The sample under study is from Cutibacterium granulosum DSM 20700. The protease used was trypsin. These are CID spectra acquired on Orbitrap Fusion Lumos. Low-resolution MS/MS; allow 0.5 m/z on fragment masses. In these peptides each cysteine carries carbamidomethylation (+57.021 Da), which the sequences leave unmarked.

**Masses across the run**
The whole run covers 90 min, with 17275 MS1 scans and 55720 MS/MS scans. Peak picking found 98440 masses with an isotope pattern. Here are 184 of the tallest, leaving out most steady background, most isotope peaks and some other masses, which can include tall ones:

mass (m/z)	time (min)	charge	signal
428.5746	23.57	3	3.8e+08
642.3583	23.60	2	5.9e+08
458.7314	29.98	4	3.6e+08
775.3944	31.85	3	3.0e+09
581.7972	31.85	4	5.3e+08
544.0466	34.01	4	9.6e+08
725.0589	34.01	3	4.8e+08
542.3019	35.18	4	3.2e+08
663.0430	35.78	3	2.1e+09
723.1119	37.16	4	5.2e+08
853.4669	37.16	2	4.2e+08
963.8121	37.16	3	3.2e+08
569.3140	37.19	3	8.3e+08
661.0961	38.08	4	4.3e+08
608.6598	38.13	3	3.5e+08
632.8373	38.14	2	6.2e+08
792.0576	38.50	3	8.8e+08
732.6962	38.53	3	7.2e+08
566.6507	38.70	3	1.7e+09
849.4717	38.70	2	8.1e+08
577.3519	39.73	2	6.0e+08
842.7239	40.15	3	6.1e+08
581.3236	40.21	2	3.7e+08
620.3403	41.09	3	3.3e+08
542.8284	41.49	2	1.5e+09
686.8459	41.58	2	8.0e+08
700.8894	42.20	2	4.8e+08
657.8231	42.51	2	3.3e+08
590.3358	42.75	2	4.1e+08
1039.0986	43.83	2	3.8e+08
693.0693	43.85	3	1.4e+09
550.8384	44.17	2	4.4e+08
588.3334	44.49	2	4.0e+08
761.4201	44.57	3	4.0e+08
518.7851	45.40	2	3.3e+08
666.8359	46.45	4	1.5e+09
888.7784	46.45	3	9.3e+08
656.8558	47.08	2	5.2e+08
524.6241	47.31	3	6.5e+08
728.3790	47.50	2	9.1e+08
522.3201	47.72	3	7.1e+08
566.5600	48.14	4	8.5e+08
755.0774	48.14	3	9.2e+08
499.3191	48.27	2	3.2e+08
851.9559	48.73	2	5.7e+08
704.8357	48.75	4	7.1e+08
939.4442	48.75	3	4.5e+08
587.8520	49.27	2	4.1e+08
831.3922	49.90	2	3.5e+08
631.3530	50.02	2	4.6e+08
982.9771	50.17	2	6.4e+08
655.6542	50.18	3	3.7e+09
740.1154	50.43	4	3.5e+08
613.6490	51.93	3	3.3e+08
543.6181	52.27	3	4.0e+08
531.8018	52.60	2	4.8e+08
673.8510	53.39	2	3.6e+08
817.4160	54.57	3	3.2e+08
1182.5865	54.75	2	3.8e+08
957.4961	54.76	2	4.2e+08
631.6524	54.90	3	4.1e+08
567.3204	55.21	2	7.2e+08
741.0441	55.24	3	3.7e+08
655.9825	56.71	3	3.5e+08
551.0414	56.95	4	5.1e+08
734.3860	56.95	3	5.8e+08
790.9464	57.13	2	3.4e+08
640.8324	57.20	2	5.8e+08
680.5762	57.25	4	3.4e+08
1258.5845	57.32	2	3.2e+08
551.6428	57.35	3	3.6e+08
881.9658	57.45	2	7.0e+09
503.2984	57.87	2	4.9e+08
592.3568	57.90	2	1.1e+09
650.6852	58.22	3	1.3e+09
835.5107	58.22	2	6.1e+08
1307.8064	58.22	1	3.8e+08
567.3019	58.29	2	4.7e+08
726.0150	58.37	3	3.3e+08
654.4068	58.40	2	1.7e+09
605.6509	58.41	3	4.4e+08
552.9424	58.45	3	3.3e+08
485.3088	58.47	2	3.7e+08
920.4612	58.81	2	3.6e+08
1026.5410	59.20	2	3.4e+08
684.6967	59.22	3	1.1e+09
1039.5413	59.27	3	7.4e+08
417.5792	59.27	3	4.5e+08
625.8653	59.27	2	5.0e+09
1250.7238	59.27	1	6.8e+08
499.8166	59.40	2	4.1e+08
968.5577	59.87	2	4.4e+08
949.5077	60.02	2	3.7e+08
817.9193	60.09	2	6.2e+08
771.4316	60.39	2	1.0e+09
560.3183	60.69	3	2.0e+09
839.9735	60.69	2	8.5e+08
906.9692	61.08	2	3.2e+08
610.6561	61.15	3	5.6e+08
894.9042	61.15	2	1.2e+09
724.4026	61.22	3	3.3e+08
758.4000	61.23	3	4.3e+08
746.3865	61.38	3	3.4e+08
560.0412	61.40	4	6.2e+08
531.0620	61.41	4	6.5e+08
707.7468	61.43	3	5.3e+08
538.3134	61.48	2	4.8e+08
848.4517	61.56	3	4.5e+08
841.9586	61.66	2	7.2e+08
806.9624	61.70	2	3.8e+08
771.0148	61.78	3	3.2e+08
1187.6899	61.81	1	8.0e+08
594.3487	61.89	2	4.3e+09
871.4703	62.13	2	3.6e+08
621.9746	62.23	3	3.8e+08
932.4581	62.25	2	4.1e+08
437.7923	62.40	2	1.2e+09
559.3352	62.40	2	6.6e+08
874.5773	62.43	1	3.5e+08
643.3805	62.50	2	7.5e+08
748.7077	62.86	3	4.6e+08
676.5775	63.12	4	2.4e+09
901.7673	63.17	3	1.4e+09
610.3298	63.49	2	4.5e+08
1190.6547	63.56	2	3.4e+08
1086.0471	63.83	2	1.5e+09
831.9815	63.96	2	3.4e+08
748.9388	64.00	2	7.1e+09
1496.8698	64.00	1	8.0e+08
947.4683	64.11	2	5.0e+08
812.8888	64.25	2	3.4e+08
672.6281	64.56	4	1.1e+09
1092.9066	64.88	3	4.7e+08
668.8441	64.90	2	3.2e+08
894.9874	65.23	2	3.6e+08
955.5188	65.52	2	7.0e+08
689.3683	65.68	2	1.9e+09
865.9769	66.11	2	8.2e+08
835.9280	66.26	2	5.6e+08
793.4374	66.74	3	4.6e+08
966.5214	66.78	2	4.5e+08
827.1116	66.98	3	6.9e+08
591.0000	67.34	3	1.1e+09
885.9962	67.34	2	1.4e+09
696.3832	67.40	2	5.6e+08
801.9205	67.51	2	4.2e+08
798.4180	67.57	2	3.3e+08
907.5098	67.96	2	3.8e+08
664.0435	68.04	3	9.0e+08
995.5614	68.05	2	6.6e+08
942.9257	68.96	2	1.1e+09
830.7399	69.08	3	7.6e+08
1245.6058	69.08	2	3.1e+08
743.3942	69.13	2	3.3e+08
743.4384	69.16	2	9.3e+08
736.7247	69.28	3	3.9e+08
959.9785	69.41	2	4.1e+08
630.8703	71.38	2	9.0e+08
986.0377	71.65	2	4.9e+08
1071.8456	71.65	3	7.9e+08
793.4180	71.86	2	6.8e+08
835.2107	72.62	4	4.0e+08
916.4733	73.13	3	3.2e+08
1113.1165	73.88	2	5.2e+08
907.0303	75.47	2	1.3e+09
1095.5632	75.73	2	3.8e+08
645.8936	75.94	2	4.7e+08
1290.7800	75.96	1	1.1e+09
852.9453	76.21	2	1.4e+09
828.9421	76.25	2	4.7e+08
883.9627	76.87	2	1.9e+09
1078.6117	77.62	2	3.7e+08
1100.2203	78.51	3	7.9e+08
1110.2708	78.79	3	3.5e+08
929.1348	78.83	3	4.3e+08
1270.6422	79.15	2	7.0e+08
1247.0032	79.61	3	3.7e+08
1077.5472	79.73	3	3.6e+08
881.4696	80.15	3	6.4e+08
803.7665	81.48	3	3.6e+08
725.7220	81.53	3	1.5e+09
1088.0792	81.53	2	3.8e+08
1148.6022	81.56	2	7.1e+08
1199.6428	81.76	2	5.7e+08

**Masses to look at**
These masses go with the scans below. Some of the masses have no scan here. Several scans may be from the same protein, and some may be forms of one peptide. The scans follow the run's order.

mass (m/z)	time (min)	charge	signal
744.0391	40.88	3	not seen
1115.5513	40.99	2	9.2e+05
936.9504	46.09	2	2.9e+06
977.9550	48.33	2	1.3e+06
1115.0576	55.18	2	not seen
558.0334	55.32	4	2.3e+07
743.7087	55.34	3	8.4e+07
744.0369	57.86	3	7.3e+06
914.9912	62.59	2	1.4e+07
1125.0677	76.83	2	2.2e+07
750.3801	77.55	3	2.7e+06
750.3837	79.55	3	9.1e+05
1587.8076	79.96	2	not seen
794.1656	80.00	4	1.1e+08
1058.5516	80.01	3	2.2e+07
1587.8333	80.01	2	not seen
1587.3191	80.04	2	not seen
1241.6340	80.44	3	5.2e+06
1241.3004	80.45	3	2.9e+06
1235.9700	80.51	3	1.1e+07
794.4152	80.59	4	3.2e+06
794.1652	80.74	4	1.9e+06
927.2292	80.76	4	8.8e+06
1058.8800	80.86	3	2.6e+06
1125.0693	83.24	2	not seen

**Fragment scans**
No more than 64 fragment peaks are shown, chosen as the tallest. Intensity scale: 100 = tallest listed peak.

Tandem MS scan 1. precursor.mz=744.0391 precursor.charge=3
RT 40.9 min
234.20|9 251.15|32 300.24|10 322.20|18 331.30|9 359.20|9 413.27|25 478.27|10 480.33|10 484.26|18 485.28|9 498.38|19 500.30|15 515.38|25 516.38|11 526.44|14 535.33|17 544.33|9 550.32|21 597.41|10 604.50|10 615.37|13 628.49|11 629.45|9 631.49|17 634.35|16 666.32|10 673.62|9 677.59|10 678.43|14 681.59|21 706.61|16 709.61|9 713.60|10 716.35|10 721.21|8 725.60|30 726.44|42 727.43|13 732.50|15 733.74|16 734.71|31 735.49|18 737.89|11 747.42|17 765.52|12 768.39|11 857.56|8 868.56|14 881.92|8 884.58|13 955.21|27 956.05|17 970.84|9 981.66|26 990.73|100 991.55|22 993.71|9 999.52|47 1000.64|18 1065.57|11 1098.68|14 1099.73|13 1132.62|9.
Labelled peaks: b2 (251.15), b3 (322.20), b5-H2O (478.27), y8++ (500.30), y4 (535.33), y10++ (631.49), y5 (634.35), y6 (747.42), y7 (884.58), y17++ (955.21), y18++ (990.73), y8 (999.52), y8 iso1 (1000.64), y9 (1098.68), b11 (1132.62)
Peptide candidates: {"IHASSSAVDTYVN[+0.9840]HLVCSLR": "99%"}
Protein: Phosphoglucosamine mutase (glmM, U1F6J0)

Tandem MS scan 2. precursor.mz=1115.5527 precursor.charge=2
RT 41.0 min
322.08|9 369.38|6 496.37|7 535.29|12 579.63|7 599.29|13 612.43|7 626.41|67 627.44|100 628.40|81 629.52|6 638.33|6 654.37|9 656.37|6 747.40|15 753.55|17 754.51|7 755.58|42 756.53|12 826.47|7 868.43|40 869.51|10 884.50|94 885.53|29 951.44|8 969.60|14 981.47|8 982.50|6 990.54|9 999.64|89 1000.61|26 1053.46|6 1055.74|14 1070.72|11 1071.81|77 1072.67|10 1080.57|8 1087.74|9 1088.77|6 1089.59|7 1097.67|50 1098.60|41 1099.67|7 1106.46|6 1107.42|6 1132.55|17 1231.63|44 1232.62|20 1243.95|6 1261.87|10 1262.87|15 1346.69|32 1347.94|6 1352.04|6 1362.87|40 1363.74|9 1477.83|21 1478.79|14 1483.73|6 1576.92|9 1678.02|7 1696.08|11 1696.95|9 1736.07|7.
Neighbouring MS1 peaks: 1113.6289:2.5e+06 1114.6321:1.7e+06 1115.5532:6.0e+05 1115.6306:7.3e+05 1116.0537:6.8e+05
The same neutral mass as scan 1, at another charge and at about the same time. Recurring here: scan 1's b3, b11, y4, y6, y7, y8 and y18++.
Labelled peaks: b3 (322.08), b5 (496.37), y4 (535.29), a7 (626.41), b7 (654.37), y6 (747.40), b8 (753.55), b8 iso1 (754.51), b9 (868.43), b9 iso1 (869.51), y7 (884.50), y7 iso1 (885.53), b10-H2O (951.44), b10 (969.60), y18++ (990.54), y8 (999.64), y8 iso1 (1000.61), y9-H2O (1080.57), p-H2O++ (1106.46), b11 (1132.55), b12 (1231.63), b12 iso1 (1232.62), y10 (1261.87), b13 (1346.69), y11 (1362.87), y11 iso1 (1363.74), y12 (1477.83), y12 iso1 (1478.79), b14 (1483.73), y13 (1576.92), b16-H2O (1678.02), b16 (1696.08), b16 iso1 (1696.95)
Peptide candidates: {"IHASSSAVDTYVN[+0.9840]HLVCSLR": "99%"}
Protein: Phosphoglucosamine mutase (glmM, U1F6J0)

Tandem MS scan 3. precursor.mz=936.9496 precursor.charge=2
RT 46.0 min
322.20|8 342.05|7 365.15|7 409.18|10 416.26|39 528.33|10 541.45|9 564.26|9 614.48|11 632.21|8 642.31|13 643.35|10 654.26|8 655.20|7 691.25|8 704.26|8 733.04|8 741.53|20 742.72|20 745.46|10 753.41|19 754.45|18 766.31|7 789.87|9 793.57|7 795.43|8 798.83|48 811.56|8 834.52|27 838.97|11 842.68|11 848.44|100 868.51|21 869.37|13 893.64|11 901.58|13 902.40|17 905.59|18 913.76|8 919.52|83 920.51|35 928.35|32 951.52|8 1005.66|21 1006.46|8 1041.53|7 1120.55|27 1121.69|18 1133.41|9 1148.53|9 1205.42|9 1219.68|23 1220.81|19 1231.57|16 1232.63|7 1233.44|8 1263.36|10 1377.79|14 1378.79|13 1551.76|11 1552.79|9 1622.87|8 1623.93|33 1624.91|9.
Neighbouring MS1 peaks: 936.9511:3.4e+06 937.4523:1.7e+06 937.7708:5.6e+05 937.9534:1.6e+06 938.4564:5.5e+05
Relative to scan 2, the neutral mass is about 357.21 Da lighter. The peaks in common include that scan's b3, b7, b8, b9 and b12. Moved by the same mass: that scan's y8 to 642.31 (y5 here), y11 to 1005.66 (y8 here), y12 to 1120.55 (y9 here), y13 to 1219.68 (y10 here).
Labelled peaks: b3 (322.20), b4 (409.18), y4 (528.33), y5 (642.31), b7 (654.26), y13++ or b14-H2O++ (733.04), y6 (741.53), b8 (753.41), b15++ (798.83), b9 (868.51), b9 iso1 (869.37), p-H2O++ (928.35), b10-H2O (951.52), y8 (1005.66), y9 (1120.55), y9 iso1 (1121.69), y10 (1219.68), y10 iso1 (1220.81), b12 (1231.57), b12 iso1 (1232.63), y12 (1377.79), y12 iso1 (1378.79), y14 (1551.76), y14 iso1 (1552.79), y15 (1622.87)
Peptide candidates: {"IHASSSAVDTYVNHLVC": "99%"}
Protein: Phosphoglucosamine mutase (glmM, U1F6J0)

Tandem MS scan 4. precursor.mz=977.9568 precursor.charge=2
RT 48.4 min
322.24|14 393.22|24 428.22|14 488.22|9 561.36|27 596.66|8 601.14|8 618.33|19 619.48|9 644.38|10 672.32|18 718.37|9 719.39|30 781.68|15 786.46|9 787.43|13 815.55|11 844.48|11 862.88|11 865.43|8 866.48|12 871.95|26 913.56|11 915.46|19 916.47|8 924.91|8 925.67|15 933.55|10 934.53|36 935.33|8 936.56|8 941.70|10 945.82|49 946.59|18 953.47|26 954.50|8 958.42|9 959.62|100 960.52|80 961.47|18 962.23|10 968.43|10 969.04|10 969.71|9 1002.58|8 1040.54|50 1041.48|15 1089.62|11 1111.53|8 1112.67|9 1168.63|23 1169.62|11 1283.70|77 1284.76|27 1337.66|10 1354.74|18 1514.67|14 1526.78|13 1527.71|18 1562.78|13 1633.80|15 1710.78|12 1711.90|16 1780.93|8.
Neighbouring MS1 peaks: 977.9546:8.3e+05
Labelled peaks: y2 (322.24), y3 (393.22), y5 (561.36), y6 (618.33), y6 iso1 (619.48), a6 (644.38), b6 (672.32), y7 (719.39), b7 (787.43), y16++ (815.55), b8 (844.48), y8 (866.48), y17++ (871.95), b9 (915.46), b9 iso1 (916.47), y9 (953.47), y9 iso1 (954.50), p-H2O++ (969.04), b10 (1002.58), y10 (1040.54), y10 iso1 (1041.48), b11 (1089.62), y11 (1111.53), y12 (1168.63), y12 iso1 (1169.62), y13 (1283.70), y13 iso1 (1284.76), b13 or y14-NH3 (1337.66), y14 (1354.74), y15 (1514.67), b16 (1562.78), b17 (1633.80), b18 (1780.93)
Peptide candidates: {"IVLDCAN[+0.9840]GASSM[+15.9949]TGPAAFR": "98%"}
Protein: Phosphoglucosamine mutase (glmM, U1F6J0)

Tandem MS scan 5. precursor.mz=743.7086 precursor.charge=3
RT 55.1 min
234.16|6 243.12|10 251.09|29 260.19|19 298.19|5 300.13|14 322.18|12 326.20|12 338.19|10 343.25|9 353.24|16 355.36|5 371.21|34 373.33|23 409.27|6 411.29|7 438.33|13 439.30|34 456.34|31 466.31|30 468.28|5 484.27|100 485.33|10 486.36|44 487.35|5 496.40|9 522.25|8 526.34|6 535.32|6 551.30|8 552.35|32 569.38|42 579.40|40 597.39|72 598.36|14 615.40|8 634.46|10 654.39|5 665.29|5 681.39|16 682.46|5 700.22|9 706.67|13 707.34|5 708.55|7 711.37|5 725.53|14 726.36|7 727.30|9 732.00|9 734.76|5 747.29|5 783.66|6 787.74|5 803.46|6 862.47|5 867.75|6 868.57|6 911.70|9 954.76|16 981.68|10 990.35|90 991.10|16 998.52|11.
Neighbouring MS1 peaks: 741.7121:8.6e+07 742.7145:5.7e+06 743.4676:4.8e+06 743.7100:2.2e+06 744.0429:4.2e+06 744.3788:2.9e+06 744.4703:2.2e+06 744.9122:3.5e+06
Compared with scan 2, the neutral mass is about 0.99 Da lighter. The peaks in common include scan 2's b3, b5, b7, b9, y4, y6 and y18++.
Labelled peaks: b2 (251.09), b3 (322.18), b4 (409.27), a5 (468.28), b5 (496.40), y4 (535.32), y5 (634.46), b7 (654.39), y11++ (681.39), y6 (747.29), b9 (868.57), y17++ (954.76), y18++ (990.35), y8 (998.52)
Peptide candidates: {"IHASSSAVDTYVNHLVCSLR": "99%"}
Protein: Phosphoglucosamine mutase (glmM, U1F6J0)

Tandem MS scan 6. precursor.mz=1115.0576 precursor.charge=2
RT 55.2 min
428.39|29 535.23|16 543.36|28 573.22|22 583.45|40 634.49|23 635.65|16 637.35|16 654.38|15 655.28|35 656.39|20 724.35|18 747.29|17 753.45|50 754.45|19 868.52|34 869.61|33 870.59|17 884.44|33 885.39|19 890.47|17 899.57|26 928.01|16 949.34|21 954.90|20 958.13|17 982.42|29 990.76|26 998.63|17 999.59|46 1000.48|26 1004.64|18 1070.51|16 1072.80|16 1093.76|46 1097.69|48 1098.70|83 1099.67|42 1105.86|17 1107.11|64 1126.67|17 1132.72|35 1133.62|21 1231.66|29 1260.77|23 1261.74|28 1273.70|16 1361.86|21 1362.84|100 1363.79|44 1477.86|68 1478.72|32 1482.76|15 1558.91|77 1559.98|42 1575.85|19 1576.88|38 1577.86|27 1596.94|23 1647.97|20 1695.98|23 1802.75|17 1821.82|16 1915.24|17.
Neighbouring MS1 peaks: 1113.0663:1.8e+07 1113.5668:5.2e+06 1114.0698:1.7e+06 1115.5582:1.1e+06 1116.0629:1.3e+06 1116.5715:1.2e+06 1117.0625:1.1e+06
Same neutral mass as scan 5, at another charge and at about the same time. Shared peaks include scan 5's b7, b9, y4, y5, y8 and y17++.
Labelled peaks: y4 (535.23), b6 (583.45), y5 (634.49), b7-NH3 (637.35), b7 (654.38), b8 (753.45), b8 iso1 (754.45), b9 (868.52), y7 (884.44), y7 iso1 (885.39), b17++ (928.01), y17++ (954.90), y8 (998.63), y9 (1097.69), b11 (1132.72), b11 iso1 (1133.62), b12 (1231.66), y10 (1260.77), y11 (1361.86), b14 (1482.76), y13 (1575.85)
Peptide candidates: {"IHASSSAVDTYVNHLVCSLR": "99%"}
Protein: Phosphoglucosamine mutase (glmM, U1F6J0)

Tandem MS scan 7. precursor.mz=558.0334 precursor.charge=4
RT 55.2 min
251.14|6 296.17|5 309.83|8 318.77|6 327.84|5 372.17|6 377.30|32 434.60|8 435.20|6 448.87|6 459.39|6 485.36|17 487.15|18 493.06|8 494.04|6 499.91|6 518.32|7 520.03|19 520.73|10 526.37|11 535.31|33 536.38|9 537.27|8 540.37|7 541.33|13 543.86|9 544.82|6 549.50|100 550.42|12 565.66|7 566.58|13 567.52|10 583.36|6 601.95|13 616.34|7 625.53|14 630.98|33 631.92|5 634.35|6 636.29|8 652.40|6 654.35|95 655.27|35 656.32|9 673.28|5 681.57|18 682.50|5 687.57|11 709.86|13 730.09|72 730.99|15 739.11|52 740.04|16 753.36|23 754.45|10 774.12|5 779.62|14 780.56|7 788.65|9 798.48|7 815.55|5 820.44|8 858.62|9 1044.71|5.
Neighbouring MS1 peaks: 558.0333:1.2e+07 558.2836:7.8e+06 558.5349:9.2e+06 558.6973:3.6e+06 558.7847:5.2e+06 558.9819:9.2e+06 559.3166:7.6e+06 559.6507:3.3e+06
The same neutral mass as scan 5, in a different charge state and at about the same time. The peaks in common include scan 5's b2, b7, y4, y5 and y11++.
Labelled peaks: b2 (251.14), b7++ (327.84), b8++ (377.30), b10++ (485.36), y8++ (499.91), y4-NH3 (518.32), y4 (535.31), y4 iso1 (536.38), y9++ (549.50), b6 (583.36), y10++ (630.98), y5 (634.35), b7-H2O (636.29), b7 (654.35), b7 iso1 (655.27), y11++ (681.57), y12-H2O++ (730.09), y12++ (739.11), b8 (753.36), b8 iso1 (754.45), y13-H2O++ (779.62), y13++ (788.65), b15++ (798.48), y15-H2O++ (858.62)
Peptide candidates: {"IHASSSAVDTYVNHLVCSLR": "99%"}
Protein: Phosphoglucosamine mutase (glmM, U1F6J0)

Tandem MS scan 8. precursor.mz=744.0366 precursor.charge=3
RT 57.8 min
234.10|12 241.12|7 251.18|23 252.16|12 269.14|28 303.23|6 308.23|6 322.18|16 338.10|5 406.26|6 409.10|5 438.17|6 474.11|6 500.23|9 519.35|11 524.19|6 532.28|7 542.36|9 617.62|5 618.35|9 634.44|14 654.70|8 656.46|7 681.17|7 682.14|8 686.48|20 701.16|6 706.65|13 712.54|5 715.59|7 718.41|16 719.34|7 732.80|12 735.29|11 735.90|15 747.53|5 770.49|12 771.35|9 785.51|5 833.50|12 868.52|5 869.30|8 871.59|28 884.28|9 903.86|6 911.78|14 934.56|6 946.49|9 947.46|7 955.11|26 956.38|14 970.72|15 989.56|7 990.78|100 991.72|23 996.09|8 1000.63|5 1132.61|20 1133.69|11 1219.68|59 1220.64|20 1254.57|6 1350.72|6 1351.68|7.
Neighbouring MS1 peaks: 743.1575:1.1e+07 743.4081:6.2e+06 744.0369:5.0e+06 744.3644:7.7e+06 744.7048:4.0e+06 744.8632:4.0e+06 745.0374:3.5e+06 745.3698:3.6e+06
The same neutral mass as scan 2, at another charge, but 17 min later. The peaks in common include scan 2's b3, b9, b11, y6, y7 and y18++.
Labelled peaks: b2 (251.18), b3 (322.18), b4 (409.10), y8++ (500.23), y5 (634.44), y11++ (682.14), y19+++ (706.65), b8-H2O (735.29), y6 (747.53), b9 (868.52), y7 (884.28), y16++ (911.78), y17++ (955.11), y18++ (990.78), b11 (1132.61), b11 iso1 (1133.69)
Peptide candidates: {"IHASSSAVDTYVN[+0.9840]HLVCSLR": "90%"}
Protein: Phosphoglucosamine mutase (glmM, U1F6J0)

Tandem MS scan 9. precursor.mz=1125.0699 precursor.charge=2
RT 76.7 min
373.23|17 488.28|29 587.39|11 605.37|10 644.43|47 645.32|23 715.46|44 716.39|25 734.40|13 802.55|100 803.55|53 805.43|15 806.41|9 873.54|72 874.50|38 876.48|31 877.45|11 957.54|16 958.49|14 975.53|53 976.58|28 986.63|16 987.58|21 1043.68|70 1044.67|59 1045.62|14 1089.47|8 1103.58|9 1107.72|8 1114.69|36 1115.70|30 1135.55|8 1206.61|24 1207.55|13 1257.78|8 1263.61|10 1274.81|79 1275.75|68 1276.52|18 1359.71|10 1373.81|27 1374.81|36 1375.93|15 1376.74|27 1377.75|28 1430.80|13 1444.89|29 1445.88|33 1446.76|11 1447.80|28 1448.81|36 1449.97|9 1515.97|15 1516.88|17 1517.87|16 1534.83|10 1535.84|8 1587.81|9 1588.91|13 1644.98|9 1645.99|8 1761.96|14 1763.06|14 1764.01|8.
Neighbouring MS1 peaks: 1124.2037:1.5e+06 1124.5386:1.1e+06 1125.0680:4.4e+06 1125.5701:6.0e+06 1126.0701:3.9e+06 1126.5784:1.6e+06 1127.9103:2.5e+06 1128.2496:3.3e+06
Labelled peaks: y3 (373.23), y4 (488.28), y5 or b6-H2O (587.39), b6 (605.37), y6 (644.43), y6 iso1 (645.32), y7 (715.46), b7 (734.40), y8 (802.55), y8 iso1 (803.55), b8 (805.43), b8 iso1 (806.41), y9 (873.54), y9 iso1 (874.50), b9 (876.48), b9 iso1 (877.45), b10-H2O (957.54), b10 (975.53), b10 iso1 (976.58), y10 (986.63), y11 (1043.68), y11 iso1 (1044.67), y12 (1114.69), y12 iso1 (1115.70), b11 (1135.55), b12 (1206.61), b12 iso1 (1207.55), y13-NH3 (1257.78), b13 (1263.61), y13 (1274.81), y13 iso1 (1275.75), y14 (1373.81), b14 (1376.74), b14 iso1 (1377.75), y15 (1444.89), b15 (1447.80), y16 (1515.97), b16-H2O (1516.88), b16-H2O iso1 (1517.87), b16 (1534.83), b16 iso1 (1535.84), b17-H2O (1587.81), y17 (1644.98), y17 iso1 (1645.99), b19 (1761.96), b19 iso1 (1763.06)
Peptide candidates: {"ASGEFLEAAVCAGLASAGVDVVR": "99%"}
Protein: Phosphoglucosamine mutase (glmM, U1F6J0)

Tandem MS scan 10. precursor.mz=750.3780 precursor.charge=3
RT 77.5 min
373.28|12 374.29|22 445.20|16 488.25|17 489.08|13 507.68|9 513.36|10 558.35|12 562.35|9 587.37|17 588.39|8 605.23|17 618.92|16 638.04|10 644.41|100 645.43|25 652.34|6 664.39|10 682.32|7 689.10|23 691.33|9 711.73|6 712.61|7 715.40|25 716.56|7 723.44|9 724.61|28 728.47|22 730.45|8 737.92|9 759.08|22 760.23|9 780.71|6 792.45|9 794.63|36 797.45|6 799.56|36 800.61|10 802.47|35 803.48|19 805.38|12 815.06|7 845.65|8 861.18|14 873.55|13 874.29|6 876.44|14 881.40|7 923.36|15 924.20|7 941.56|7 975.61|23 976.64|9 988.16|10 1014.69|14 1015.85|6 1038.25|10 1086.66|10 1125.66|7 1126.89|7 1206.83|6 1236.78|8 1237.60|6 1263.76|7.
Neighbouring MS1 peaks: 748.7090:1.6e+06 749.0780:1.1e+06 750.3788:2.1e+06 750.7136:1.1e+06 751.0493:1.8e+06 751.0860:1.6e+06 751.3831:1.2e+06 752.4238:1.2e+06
Same neutral mass as scan 9, at another charge. The peaks in common include scan 9's b9, b10, y3, y4, y6, y7, y8 and y9.
Labelled peaks: y3 (373.28), y4 (488.25), y11-H2O++ (513.36), y5 (587.37), y5 iso1 (588.39), b6 (605.23), y13++ (638.04), y6 (644.41), y6 iso1 (645.43), b14++ (689.10), y7 (715.40), y7 iso1 (716.56), b15++ (724.61), b17-H2O++ (794.63), y8 (802.47), b8 (805.38), y9 (873.55), b9 (876.44), b19++ (881.40), b10 (975.61), b10 iso1 (976.64), b22++ (1038.25)
Peptide candidates: {"ASGEFLEAAVCAGLASAGVDVVR": "99%"}
Protein: Phosphoglucosamine mutase (glmM, U1F6J0)

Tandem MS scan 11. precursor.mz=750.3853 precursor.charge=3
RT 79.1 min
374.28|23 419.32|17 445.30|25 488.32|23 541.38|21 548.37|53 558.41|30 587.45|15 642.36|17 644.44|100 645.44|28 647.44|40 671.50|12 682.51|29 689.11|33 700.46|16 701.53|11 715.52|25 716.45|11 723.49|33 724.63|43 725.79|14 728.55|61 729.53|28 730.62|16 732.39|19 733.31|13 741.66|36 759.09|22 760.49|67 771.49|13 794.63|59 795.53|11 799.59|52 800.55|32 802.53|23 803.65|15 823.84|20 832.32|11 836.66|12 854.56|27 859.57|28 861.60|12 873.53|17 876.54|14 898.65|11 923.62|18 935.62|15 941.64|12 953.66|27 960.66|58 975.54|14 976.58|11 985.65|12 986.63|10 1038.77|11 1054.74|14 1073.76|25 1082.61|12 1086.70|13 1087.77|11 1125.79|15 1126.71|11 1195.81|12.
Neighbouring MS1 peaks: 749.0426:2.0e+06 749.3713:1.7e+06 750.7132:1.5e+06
Same neutral mass as scan 9, in a different charge state, but 2 min later. The peaks in common include scan 9's b9, b10, y4, y6, y7, y8 and y9.
Labelled peaks: y4 (488.32), y5 (587.45), y6 (644.44), y6 iso1 (645.44), b14++ (689.11), y7 (715.52), y7 iso1 (716.45), b15++ (724.63), b17-H2O++ (794.63), y8 (802.53), y9 (873.53), b9 (876.54), b10 (975.54), b10 iso1 (976.58)
Peptide candidates: {"ASGEFLEAAVCAGLASAGVDVVR": "90%"}
Protein: Phosphoglucosamine mutase (glmM, U1F6J0)

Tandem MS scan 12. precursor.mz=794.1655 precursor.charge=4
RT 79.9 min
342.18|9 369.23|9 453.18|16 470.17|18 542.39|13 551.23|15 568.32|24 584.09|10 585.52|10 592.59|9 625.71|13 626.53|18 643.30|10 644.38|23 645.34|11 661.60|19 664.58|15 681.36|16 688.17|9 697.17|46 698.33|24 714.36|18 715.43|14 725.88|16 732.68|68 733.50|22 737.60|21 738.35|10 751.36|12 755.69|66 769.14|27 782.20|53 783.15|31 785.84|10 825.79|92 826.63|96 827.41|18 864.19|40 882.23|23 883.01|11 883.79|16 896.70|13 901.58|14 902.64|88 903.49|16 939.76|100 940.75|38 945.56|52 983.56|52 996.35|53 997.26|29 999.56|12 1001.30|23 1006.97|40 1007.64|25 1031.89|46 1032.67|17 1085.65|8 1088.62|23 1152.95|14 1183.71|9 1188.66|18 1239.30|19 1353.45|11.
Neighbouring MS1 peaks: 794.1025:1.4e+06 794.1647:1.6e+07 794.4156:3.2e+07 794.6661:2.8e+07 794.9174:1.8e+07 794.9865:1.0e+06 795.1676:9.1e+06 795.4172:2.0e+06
Labelled peaks: b4 (342.18), y3 (369.23), b5-NH3 (453.18), b5 (470.17), b6-NH3 (568.32), y6 (644.38), y6 iso1 (645.34), y13++ (661.60), y20+++ (664.58), b7-NH3 (681.36), y14++ or y7-H2O (697.17), y22+++ (725.88), y15++ (732.68), y16++ (782.20), y17++ (825.79), y26+++ (864.19), y18++ (882.23), y9 (901.58), y27+++ (902.64), y19++ (939.76), y20++ (996.35), b10 (999.56), y30+++ (1006.97), y21++ (1031.89), y23++ (1152.95), b12 (1183.71)
Peptide candidates: {"GVANQDLTAELALDLSVAAAHVLGEAGAFGHR": "99%"}
Protein: Phosphoglucosamine mutase (glmM, U1F6J0)

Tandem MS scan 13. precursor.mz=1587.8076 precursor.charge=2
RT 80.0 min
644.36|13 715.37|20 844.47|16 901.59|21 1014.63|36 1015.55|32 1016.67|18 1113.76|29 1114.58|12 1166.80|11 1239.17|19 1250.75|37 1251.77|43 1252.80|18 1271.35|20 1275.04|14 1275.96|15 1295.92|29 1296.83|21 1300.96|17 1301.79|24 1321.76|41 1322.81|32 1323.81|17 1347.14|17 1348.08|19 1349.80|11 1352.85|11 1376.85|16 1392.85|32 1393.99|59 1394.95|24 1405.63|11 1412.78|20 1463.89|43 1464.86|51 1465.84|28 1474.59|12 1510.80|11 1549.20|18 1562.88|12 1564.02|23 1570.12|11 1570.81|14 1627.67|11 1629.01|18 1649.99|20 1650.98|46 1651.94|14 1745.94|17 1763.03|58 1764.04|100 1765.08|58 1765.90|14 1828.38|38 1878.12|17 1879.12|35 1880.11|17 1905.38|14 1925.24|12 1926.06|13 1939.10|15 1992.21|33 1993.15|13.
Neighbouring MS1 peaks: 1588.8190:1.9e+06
Labelled peaks: y6 (644.36), y7 (715.37), y8 (844.47), y9 (901.59), y10 (1014.63), y11 or b11 (1113.76), y12 (1250.75), y13 (1321.76), y13 iso1 (1322.81), y27++ (1352.85), y14 (1392.85), b14 (1412.78), y15 (1463.89), y29++ (1474.59), y16 (1562.88), y17 (1649.99), y18 (1763.03), y19 (1878.12), b20 (1925.24), b20 iso1 (1926.06)
Peptide candidates: {"GVAN[+0.9840]QDLTAELALDLSVAAAHVLGEAGAFGHR": "20%", "GVANQ[+0.9840]DLTAELALDLSVAAAHVLGEAGAFGHR": "20%", "something else": "60%"}
Protein: Phosphoglucosamine mutase (glmM, U1F6J0), if the peptide is right

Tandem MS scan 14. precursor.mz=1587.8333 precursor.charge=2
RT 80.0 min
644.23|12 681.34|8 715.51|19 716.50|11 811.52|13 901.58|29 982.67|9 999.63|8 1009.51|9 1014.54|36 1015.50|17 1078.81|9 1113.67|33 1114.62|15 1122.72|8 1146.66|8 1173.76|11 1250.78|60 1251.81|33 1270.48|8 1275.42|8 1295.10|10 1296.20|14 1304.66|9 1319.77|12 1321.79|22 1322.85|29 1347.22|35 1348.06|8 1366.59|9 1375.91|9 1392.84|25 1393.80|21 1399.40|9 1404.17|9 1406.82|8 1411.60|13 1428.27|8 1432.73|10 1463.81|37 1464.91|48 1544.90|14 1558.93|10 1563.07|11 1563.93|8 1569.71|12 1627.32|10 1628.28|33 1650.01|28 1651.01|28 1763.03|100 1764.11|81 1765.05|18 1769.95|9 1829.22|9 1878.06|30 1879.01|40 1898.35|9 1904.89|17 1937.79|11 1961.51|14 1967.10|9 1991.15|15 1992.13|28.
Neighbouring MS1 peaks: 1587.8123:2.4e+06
Labelled peaks: b7-NH3 (681.34), y7 (715.51), y7 iso1 (716.50), y9 (901.58), b10-NH3 (982.67), b10 (999.63), y10 (1014.54), y10 iso1 (1015.50), y11 (1113.67), y11 iso1 (1114.62), y12 (1250.78), y12 iso1 (1251.81), y13-NH3 (1304.66), y13 (1321.79), y14 (1392.84), y15 (1463.81), y29-H2O++ (1464.91), y16-H2O (1544.90), y31++ (1558.93), y16 (1563.07), y16 iso1 (1563.93), y17 (1650.01), y17 iso1 (1651.01), y18 (1763.03), y18 iso1 (1764.11), y19 (1878.06), y19 iso1 (1879.01), y20 (1991.15)
Peptide candidates: {"GVANQDLTAELALDLSVAAAHVLGEAGAFGHR at M+1": "99%"}
Protein: Phosphoglucosamine mutase (glmM, U1F6J0)

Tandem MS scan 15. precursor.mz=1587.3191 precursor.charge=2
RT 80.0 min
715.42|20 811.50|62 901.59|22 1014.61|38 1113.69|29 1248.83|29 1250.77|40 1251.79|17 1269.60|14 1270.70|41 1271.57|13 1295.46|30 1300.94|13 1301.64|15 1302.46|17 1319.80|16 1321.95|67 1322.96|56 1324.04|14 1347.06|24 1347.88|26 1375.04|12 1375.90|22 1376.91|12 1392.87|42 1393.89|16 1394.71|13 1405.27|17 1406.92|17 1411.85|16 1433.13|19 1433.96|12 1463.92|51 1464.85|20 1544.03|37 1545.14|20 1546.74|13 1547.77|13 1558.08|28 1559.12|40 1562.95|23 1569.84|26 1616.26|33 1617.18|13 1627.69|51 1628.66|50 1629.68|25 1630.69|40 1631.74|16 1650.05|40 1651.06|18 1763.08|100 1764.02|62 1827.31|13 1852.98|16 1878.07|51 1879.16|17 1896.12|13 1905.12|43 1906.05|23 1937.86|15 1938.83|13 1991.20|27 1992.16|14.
Labelled peaks: y7 (715.42), y9 (901.59), y10 (1014.61), y11 (1113.69), y12 (1250.77), y12 iso1 (1251.79), y26++ (1295.46), y13 (1321.95), y13 iso1 (1322.96), y14-NH3 (1375.90), y14-NH3 iso1 (1376.91), y14 (1392.87), b14 (1411.85), y15 (1463.92), y15 iso1 (1464.85), y31++ (1559.12), y16 (1562.95), y17 (1650.05), y17 iso1 (1651.06), y18 (1763.08), y18 iso1 (1764.02), b19 (1852.98), y19 (1878.07), y19 iso1 (1879.16), a20 (1896.12), y20 (1991.20), y20 iso1 (1992.16)
Peptide candidates: {"GVANQDLTAELALDLSVAAAHVLGEAGAFGHR": "90%"}
Protein: Phosphoglucosamine mutase (glmM, U1F6J0)

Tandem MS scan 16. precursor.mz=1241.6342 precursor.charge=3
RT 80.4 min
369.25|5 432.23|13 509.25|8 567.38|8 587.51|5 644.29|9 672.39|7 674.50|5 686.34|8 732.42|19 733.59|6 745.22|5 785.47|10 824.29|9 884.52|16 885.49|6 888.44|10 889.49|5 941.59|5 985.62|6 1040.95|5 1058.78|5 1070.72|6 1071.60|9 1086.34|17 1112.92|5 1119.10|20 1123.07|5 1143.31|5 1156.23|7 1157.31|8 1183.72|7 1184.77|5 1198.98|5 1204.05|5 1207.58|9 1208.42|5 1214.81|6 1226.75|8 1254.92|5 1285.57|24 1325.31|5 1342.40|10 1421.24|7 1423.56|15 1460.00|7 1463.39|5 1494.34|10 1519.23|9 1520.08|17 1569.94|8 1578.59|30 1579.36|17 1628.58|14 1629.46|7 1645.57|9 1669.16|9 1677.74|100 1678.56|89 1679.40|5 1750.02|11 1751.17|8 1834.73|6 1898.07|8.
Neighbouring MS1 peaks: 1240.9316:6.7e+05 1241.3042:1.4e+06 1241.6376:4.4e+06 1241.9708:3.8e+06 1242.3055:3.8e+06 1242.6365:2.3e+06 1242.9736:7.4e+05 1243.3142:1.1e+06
Labelled peaks: nothing assigned
Peptide candidates: unknown

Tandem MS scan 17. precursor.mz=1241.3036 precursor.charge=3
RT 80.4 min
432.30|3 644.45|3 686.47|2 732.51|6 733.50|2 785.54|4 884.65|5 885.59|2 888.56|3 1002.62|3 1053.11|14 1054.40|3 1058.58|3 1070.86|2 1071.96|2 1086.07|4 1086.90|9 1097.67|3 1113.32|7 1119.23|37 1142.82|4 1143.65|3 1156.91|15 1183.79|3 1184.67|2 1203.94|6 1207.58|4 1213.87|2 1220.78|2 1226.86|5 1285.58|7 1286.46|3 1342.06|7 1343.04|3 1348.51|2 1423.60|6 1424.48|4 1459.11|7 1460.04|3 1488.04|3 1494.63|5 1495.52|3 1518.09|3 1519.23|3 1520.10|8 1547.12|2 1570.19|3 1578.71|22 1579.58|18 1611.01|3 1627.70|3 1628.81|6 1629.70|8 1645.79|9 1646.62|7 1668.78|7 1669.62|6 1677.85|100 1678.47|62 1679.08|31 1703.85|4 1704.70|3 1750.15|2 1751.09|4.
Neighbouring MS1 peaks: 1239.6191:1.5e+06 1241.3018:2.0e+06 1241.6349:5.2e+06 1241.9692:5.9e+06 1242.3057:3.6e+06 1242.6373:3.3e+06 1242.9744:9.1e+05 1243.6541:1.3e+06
Labelled peaks: y4 (432.30), y6 (644.45), y8 (888.56), y9 (1002.62), y21++ (1086.07), y22++ (1142.82), y31++ (1578.71), b33++ (1645.79)
Peptide candidates: {"VGVIPTPAAAYLVGELGTDLGVMLSASHNPM[+15.9949]PDN[+0.9840]GIK": "80%", "something else": "20%"}
Protein: Phosphoglucosamine mutase (glmM, U1F6J0), if the peptide is right

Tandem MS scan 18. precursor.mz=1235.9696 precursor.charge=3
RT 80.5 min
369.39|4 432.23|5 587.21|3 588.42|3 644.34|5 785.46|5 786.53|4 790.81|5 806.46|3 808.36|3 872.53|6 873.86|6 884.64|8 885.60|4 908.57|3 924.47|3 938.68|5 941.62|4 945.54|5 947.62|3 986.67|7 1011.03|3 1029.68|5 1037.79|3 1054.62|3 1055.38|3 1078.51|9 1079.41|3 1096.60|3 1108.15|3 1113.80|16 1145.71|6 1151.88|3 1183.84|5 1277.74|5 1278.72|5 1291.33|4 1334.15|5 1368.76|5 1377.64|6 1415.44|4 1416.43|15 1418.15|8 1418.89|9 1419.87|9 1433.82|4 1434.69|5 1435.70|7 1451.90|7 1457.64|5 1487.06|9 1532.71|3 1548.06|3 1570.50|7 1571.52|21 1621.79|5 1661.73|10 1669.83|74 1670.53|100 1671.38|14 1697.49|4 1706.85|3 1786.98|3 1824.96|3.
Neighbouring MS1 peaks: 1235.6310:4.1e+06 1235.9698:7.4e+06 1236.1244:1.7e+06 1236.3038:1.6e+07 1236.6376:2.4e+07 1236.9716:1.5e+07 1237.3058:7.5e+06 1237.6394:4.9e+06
Labelled peaks: b4 (369.39), y4 (432.23), y6 (644.34), b9 (806.46), y8 (872.53), y18++ (941.62), y9 (986.67), y13 (1368.76), y27++ (1415.44), b29++ (1418.15), y31++ (1570.50), b32-H2O++ (1571.52), b19 (1824.96)
Peptide candidates: {"VGVIPTPAAAYLVGELGTDLGVMLSASHNPMPDN[+0.9840]GIK": "85%", "something else": "15%"}
Protein: Phosphoglucosamine mutase (glmM, U1F6J0)

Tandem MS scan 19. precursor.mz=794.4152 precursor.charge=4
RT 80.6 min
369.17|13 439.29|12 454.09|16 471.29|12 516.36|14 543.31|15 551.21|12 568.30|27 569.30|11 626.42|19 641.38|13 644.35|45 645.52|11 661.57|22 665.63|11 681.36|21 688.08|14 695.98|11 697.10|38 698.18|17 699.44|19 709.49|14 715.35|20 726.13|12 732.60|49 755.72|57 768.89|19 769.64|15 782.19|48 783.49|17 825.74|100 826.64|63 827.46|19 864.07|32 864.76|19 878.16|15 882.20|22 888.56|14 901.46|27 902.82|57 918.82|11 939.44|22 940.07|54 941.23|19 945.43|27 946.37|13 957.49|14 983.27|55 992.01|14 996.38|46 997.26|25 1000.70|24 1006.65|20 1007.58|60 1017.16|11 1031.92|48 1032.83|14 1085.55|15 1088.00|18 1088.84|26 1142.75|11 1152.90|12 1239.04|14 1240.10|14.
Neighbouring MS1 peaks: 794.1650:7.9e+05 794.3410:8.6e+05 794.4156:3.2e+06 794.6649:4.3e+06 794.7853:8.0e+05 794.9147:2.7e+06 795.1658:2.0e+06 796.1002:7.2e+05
Labelled peaks: y3 (369.17), b5 (471.29), y4 (516.36), b6-H2O (568.30), b6-H2O iso1 (569.30), y6 (644.35), y6 iso1 (645.52), y13++ (661.57), b7-H2O (681.36), y14++ (697.10), b7 (699.44), y7 (715.35), y15++ (732.60), y16++ (782.19), y17++ (825.74), y26+++ (864.07), y18++ (882.20), y9 (901.46), y29+++ (983.27), y20++ (996.38), y21++ or b21++ (1031.92), y22++ (1088.00), y23++ (1152.90), y25++ (1239.04)
Peptide candidates: {"GVAN[+0.9840]QDLTAELALDLSVAAAHVLGEAGAFGHR": "45%", "GVANQ[+0.9840]DLTAELALDLSVAAAHVLGEAGAFGHR": "35%", "GVANQDLTAELALDLSVAAAHVLGEAGAFGHR at M+1": "10%"}
Protein: Phosphoglucosamine mutase (glmM, U1F6J0)

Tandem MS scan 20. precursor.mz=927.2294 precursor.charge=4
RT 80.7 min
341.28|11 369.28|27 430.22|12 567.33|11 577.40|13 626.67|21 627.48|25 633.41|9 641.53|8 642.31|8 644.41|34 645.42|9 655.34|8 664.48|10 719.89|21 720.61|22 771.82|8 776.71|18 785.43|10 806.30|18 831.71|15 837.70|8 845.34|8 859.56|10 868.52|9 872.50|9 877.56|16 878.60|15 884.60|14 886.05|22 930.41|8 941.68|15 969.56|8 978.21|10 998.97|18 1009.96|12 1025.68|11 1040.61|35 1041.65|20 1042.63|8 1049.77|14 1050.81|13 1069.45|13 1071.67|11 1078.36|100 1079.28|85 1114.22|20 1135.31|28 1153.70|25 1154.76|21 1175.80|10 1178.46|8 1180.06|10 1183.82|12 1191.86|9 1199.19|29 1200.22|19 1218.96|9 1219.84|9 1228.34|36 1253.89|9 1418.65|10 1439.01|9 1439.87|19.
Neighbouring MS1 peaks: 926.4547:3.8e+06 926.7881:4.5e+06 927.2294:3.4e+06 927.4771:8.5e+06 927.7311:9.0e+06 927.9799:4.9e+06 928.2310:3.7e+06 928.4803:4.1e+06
Same neutral mass as scan 18, at another charge and at about the same time. Recurring here: scan 18's b4, y6, y8 and y18++.
Labelled peaks: a4 (341.28), b4 (369.28), b6 (567.33), y12++ (641.53), y6 (644.41), y6 iso1 (645.42), b14++ (655.34), b7 (664.48), b10-H2O (859.56), y8 (872.50), b10 (877.56), y18++ (941.68), b20++ or y9-NH3 (969.56), y19++ (998.97), b11 (1040.61), b11 iso1 (1041.65), y20++ (1049.77), y21++ (1078.36), b12 (1153.70), b12 iso1 (1154.76), y23++ (1199.19)
Peptide candidates: {"VGVIPTPAAAYLVGELGTDLGVMLSASHNPMPDN[+0.9840]GIK": "90%"}
Protein: Phosphoglucosamine mutase (glmM, U1F6J0)

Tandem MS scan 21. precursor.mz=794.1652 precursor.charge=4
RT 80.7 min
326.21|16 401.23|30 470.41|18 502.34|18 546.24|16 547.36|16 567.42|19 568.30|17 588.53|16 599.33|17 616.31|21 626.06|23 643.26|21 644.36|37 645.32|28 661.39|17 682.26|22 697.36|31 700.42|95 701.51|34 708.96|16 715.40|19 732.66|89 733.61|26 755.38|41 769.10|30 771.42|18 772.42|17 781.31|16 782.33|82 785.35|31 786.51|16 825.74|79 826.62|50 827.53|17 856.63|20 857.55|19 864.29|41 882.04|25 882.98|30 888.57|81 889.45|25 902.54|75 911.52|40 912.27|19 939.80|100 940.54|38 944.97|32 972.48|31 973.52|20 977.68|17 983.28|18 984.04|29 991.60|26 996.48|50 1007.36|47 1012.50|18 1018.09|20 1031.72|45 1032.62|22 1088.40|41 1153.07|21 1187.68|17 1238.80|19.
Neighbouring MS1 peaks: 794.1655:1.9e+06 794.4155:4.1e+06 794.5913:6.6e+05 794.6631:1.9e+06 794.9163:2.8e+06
The same precursor as scan 12. Shared peaks include that scan's y15++, y17++, y18++, y19++, y20++, y21++, y23++ and y27+++.
Labelled peaks: b5 (470.41), y18+++ (588.53), y12++ (626.06), y6 (644.36), y13++ (661.39), y7 (715.40), y15++ (732.66), y23+++ (769.10), a8 (771.42), b8-H2O (781.31), y16++ or b8-NH3 (782.33), y17++ (825.74), y18++ (882.04), y27+++ (902.54), y19++ (939.80), y28+++ (944.97), y20++ (996.48), y21++ (1031.72), y22++ (1088.40), y23++ (1153.07), y25++ (1238.80)
Peptide candidates: {"GVANQDLTAELALDLSVAAAHVLGEAGAFGHR": "99%"}
Protein: Phosphoglucosamine mutase (glmM, U1F6J0)

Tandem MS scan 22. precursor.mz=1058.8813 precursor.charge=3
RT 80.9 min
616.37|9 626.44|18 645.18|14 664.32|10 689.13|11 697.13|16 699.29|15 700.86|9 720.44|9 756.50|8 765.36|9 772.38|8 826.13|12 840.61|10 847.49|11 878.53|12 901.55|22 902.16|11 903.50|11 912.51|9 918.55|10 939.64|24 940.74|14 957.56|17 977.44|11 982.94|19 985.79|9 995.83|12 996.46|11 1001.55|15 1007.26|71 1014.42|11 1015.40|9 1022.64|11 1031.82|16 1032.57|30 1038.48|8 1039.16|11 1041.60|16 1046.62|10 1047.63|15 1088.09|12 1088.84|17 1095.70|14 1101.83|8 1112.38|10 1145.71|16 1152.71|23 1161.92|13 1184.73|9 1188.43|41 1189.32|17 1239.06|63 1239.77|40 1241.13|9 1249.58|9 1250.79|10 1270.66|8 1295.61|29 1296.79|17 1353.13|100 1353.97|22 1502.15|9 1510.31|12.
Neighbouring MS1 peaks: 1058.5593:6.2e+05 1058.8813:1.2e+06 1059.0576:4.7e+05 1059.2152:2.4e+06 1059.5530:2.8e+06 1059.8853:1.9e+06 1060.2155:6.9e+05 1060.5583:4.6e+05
Labelled peaks: b7 (699.29), y9 (901.55), y19++ (939.64), y10-H2O or y20++ (996.46), y30+++ (1007.26), y10 (1014.42), y10 iso1 (1015.40), b21-H2O++ or y21-H2O++ (1022.64), y21++ or b21++ (1031.82), y22++ (1088.09), y23++ (1152.71), b12 (1184.73), y24++ (1188.43), y25++ (1239.06), y12 (1250.79), y27++ (1353.13)
Peptide candidates: {"GVAN[+0.9840]QDLTAELALDLSVAAAHVLGEAGAFGHR": "10%", "GVANQDLTAELALDLSVAAAHVLGEAGAFGHR at M+1": "10%", "GVANQ[+0.9840]DLTAELALDLSVAAAHVLGEAGAFGHR": "10%", "something else": "70%"}
Protein: Phosphoglucosamine mutase (glmM, U1F6J0), if the peptide is right

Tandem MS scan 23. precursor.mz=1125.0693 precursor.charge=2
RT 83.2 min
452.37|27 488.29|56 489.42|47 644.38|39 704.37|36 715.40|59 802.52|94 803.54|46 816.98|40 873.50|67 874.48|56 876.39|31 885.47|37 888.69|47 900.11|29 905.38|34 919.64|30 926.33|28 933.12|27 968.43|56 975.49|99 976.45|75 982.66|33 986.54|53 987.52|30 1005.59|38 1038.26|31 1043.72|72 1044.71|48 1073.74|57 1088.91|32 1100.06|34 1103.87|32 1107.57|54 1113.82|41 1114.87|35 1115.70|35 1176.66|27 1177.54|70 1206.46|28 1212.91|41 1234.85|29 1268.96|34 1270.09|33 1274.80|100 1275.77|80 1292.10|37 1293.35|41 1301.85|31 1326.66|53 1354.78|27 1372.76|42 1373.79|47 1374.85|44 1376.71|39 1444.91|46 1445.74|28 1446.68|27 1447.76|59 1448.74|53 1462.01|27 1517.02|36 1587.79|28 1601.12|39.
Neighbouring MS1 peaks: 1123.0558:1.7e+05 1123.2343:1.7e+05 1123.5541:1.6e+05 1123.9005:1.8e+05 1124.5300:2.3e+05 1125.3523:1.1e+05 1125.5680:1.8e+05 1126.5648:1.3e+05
Same precursor as scan 9, but 7 min later. Recurring here: that scan's y7, y8, y9, y10, y11, y13, y14 and y15.
Labelled peaks: y4 (488.29), y6 (644.38), y7 (715.40), y8 (802.52), y8 iso1 (803.54), y9 (873.50), b9 (876.39), b10 (975.49), b10 iso1 (976.45), y10 (986.54), y10 iso1 (987.52), y11 (1043.72), y11 iso1 (1044.71), b12 (1206.46), y13 (1274.80), y13 iso1 (1275.77), y14 (1373.79), y14 iso1 (1374.85), b14 (1376.71), y15 (1444.91), y15 iso1 (1445.74), b15 (1447.76), b15 iso1 (1448.74), b17-H2O (1587.79)
Peptide candidates: {"ASGEFLEAAVCAGLASAGVDVVR": "99%"}
Protein: Phosphoglucosamine mutase (glmM, U1F6J0)

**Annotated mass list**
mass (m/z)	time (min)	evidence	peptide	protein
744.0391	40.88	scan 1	IHASSSAVDTYVN[+0.9840]HLVCSLR	glmM
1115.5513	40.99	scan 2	IHASSSAVDTYVN[+0.9840]HLVCSLR	glmM
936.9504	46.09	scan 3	IHASSSAVDTYVNHLVC	glmM
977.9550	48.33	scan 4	IVLDCAN[+0.9840]GASSM[+15.9949]TGPAAFR	glmM
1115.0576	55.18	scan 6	IHASSSAVDTYVNHLVCSLR	glmM
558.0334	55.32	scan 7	IHASSSAVDTYVNHLVCSLR	glmM
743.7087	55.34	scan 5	IHASSSAVDTYVNHLVCSLR	glmM
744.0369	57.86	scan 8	IHASSSAVDTYVN[+0.9840]HLVCSLR	glmM
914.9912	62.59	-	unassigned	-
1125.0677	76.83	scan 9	ASGEFLEAAVCAGLASAGVDVVR	glmM
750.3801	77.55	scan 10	ASGEFLEAAVCAGLASAGVDVVR	glmM
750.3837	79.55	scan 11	ASGEFLEAAVCAGLASAGVDVVR	glmM
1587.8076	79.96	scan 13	GVAN[+0.9840]QDLTAELALDLSVAAAHVLGEAGAFGHR (only a guess)	glmM, if the peptide is right
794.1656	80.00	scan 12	GVANQDLTAELALDLSVAAAHVLGEAGAFGHR	glmM
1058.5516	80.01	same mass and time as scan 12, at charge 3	GVANQDLTAELALDLSVAAAHVLGEAGAFGHR	glmM
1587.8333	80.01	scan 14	GVANQDLTAELALDLSVAAAHVLGEAGAFGHR at M+1	glmM
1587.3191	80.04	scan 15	GVANQDLTAELALDLSVAAAHVLGEAGAFGHR	glmM
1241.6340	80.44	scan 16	unassigned	-
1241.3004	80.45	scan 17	VGVIPTPAAAYLVGELGTDLGVMLSASHNPM[+15.9949]PDN[+0.9840]GIK (uncertain)	glmM, if the peptide is right
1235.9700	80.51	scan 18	VGVIPTPAAAYLVGELGTDLGVMLSASHNPMPDN[+0.9840]GIK	glmM
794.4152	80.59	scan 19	GVAN[+0.9840]QDLTAELALDLSVAAAHVLGEAGAFGHR (modification uncertain)	glmM
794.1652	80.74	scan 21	GVANQDLTAELALDLSVAAAHVLGEAGAFGHR	glmM
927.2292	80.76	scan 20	VGVIPTPAAAYLVGELGTDLGVMLSASHNPMPDN[+0.9840]GIK	glmM
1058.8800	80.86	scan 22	GVAN[+0.9840]QDLTAELALDLSVAAAHVLGEAGAFGHR (only a guess)	glmM, if the peptide is right
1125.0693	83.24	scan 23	ASGEFLEAAVCAGLASAGVDVVR	glmM

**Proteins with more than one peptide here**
- Scans 1, 2, 3, 4, 5, 6, 7, 8, 9, 10, 11, 12, 14, 15, 18, 19, 20, 21 and 23: 6 peptides of Phosphoglucosamine mutase (glmM, U1F6J0). These scans cover residues 12-43, 55-114, 150-169 and 179-197 of its 450 residues. Scans 13, 17 and 22 may belong here too.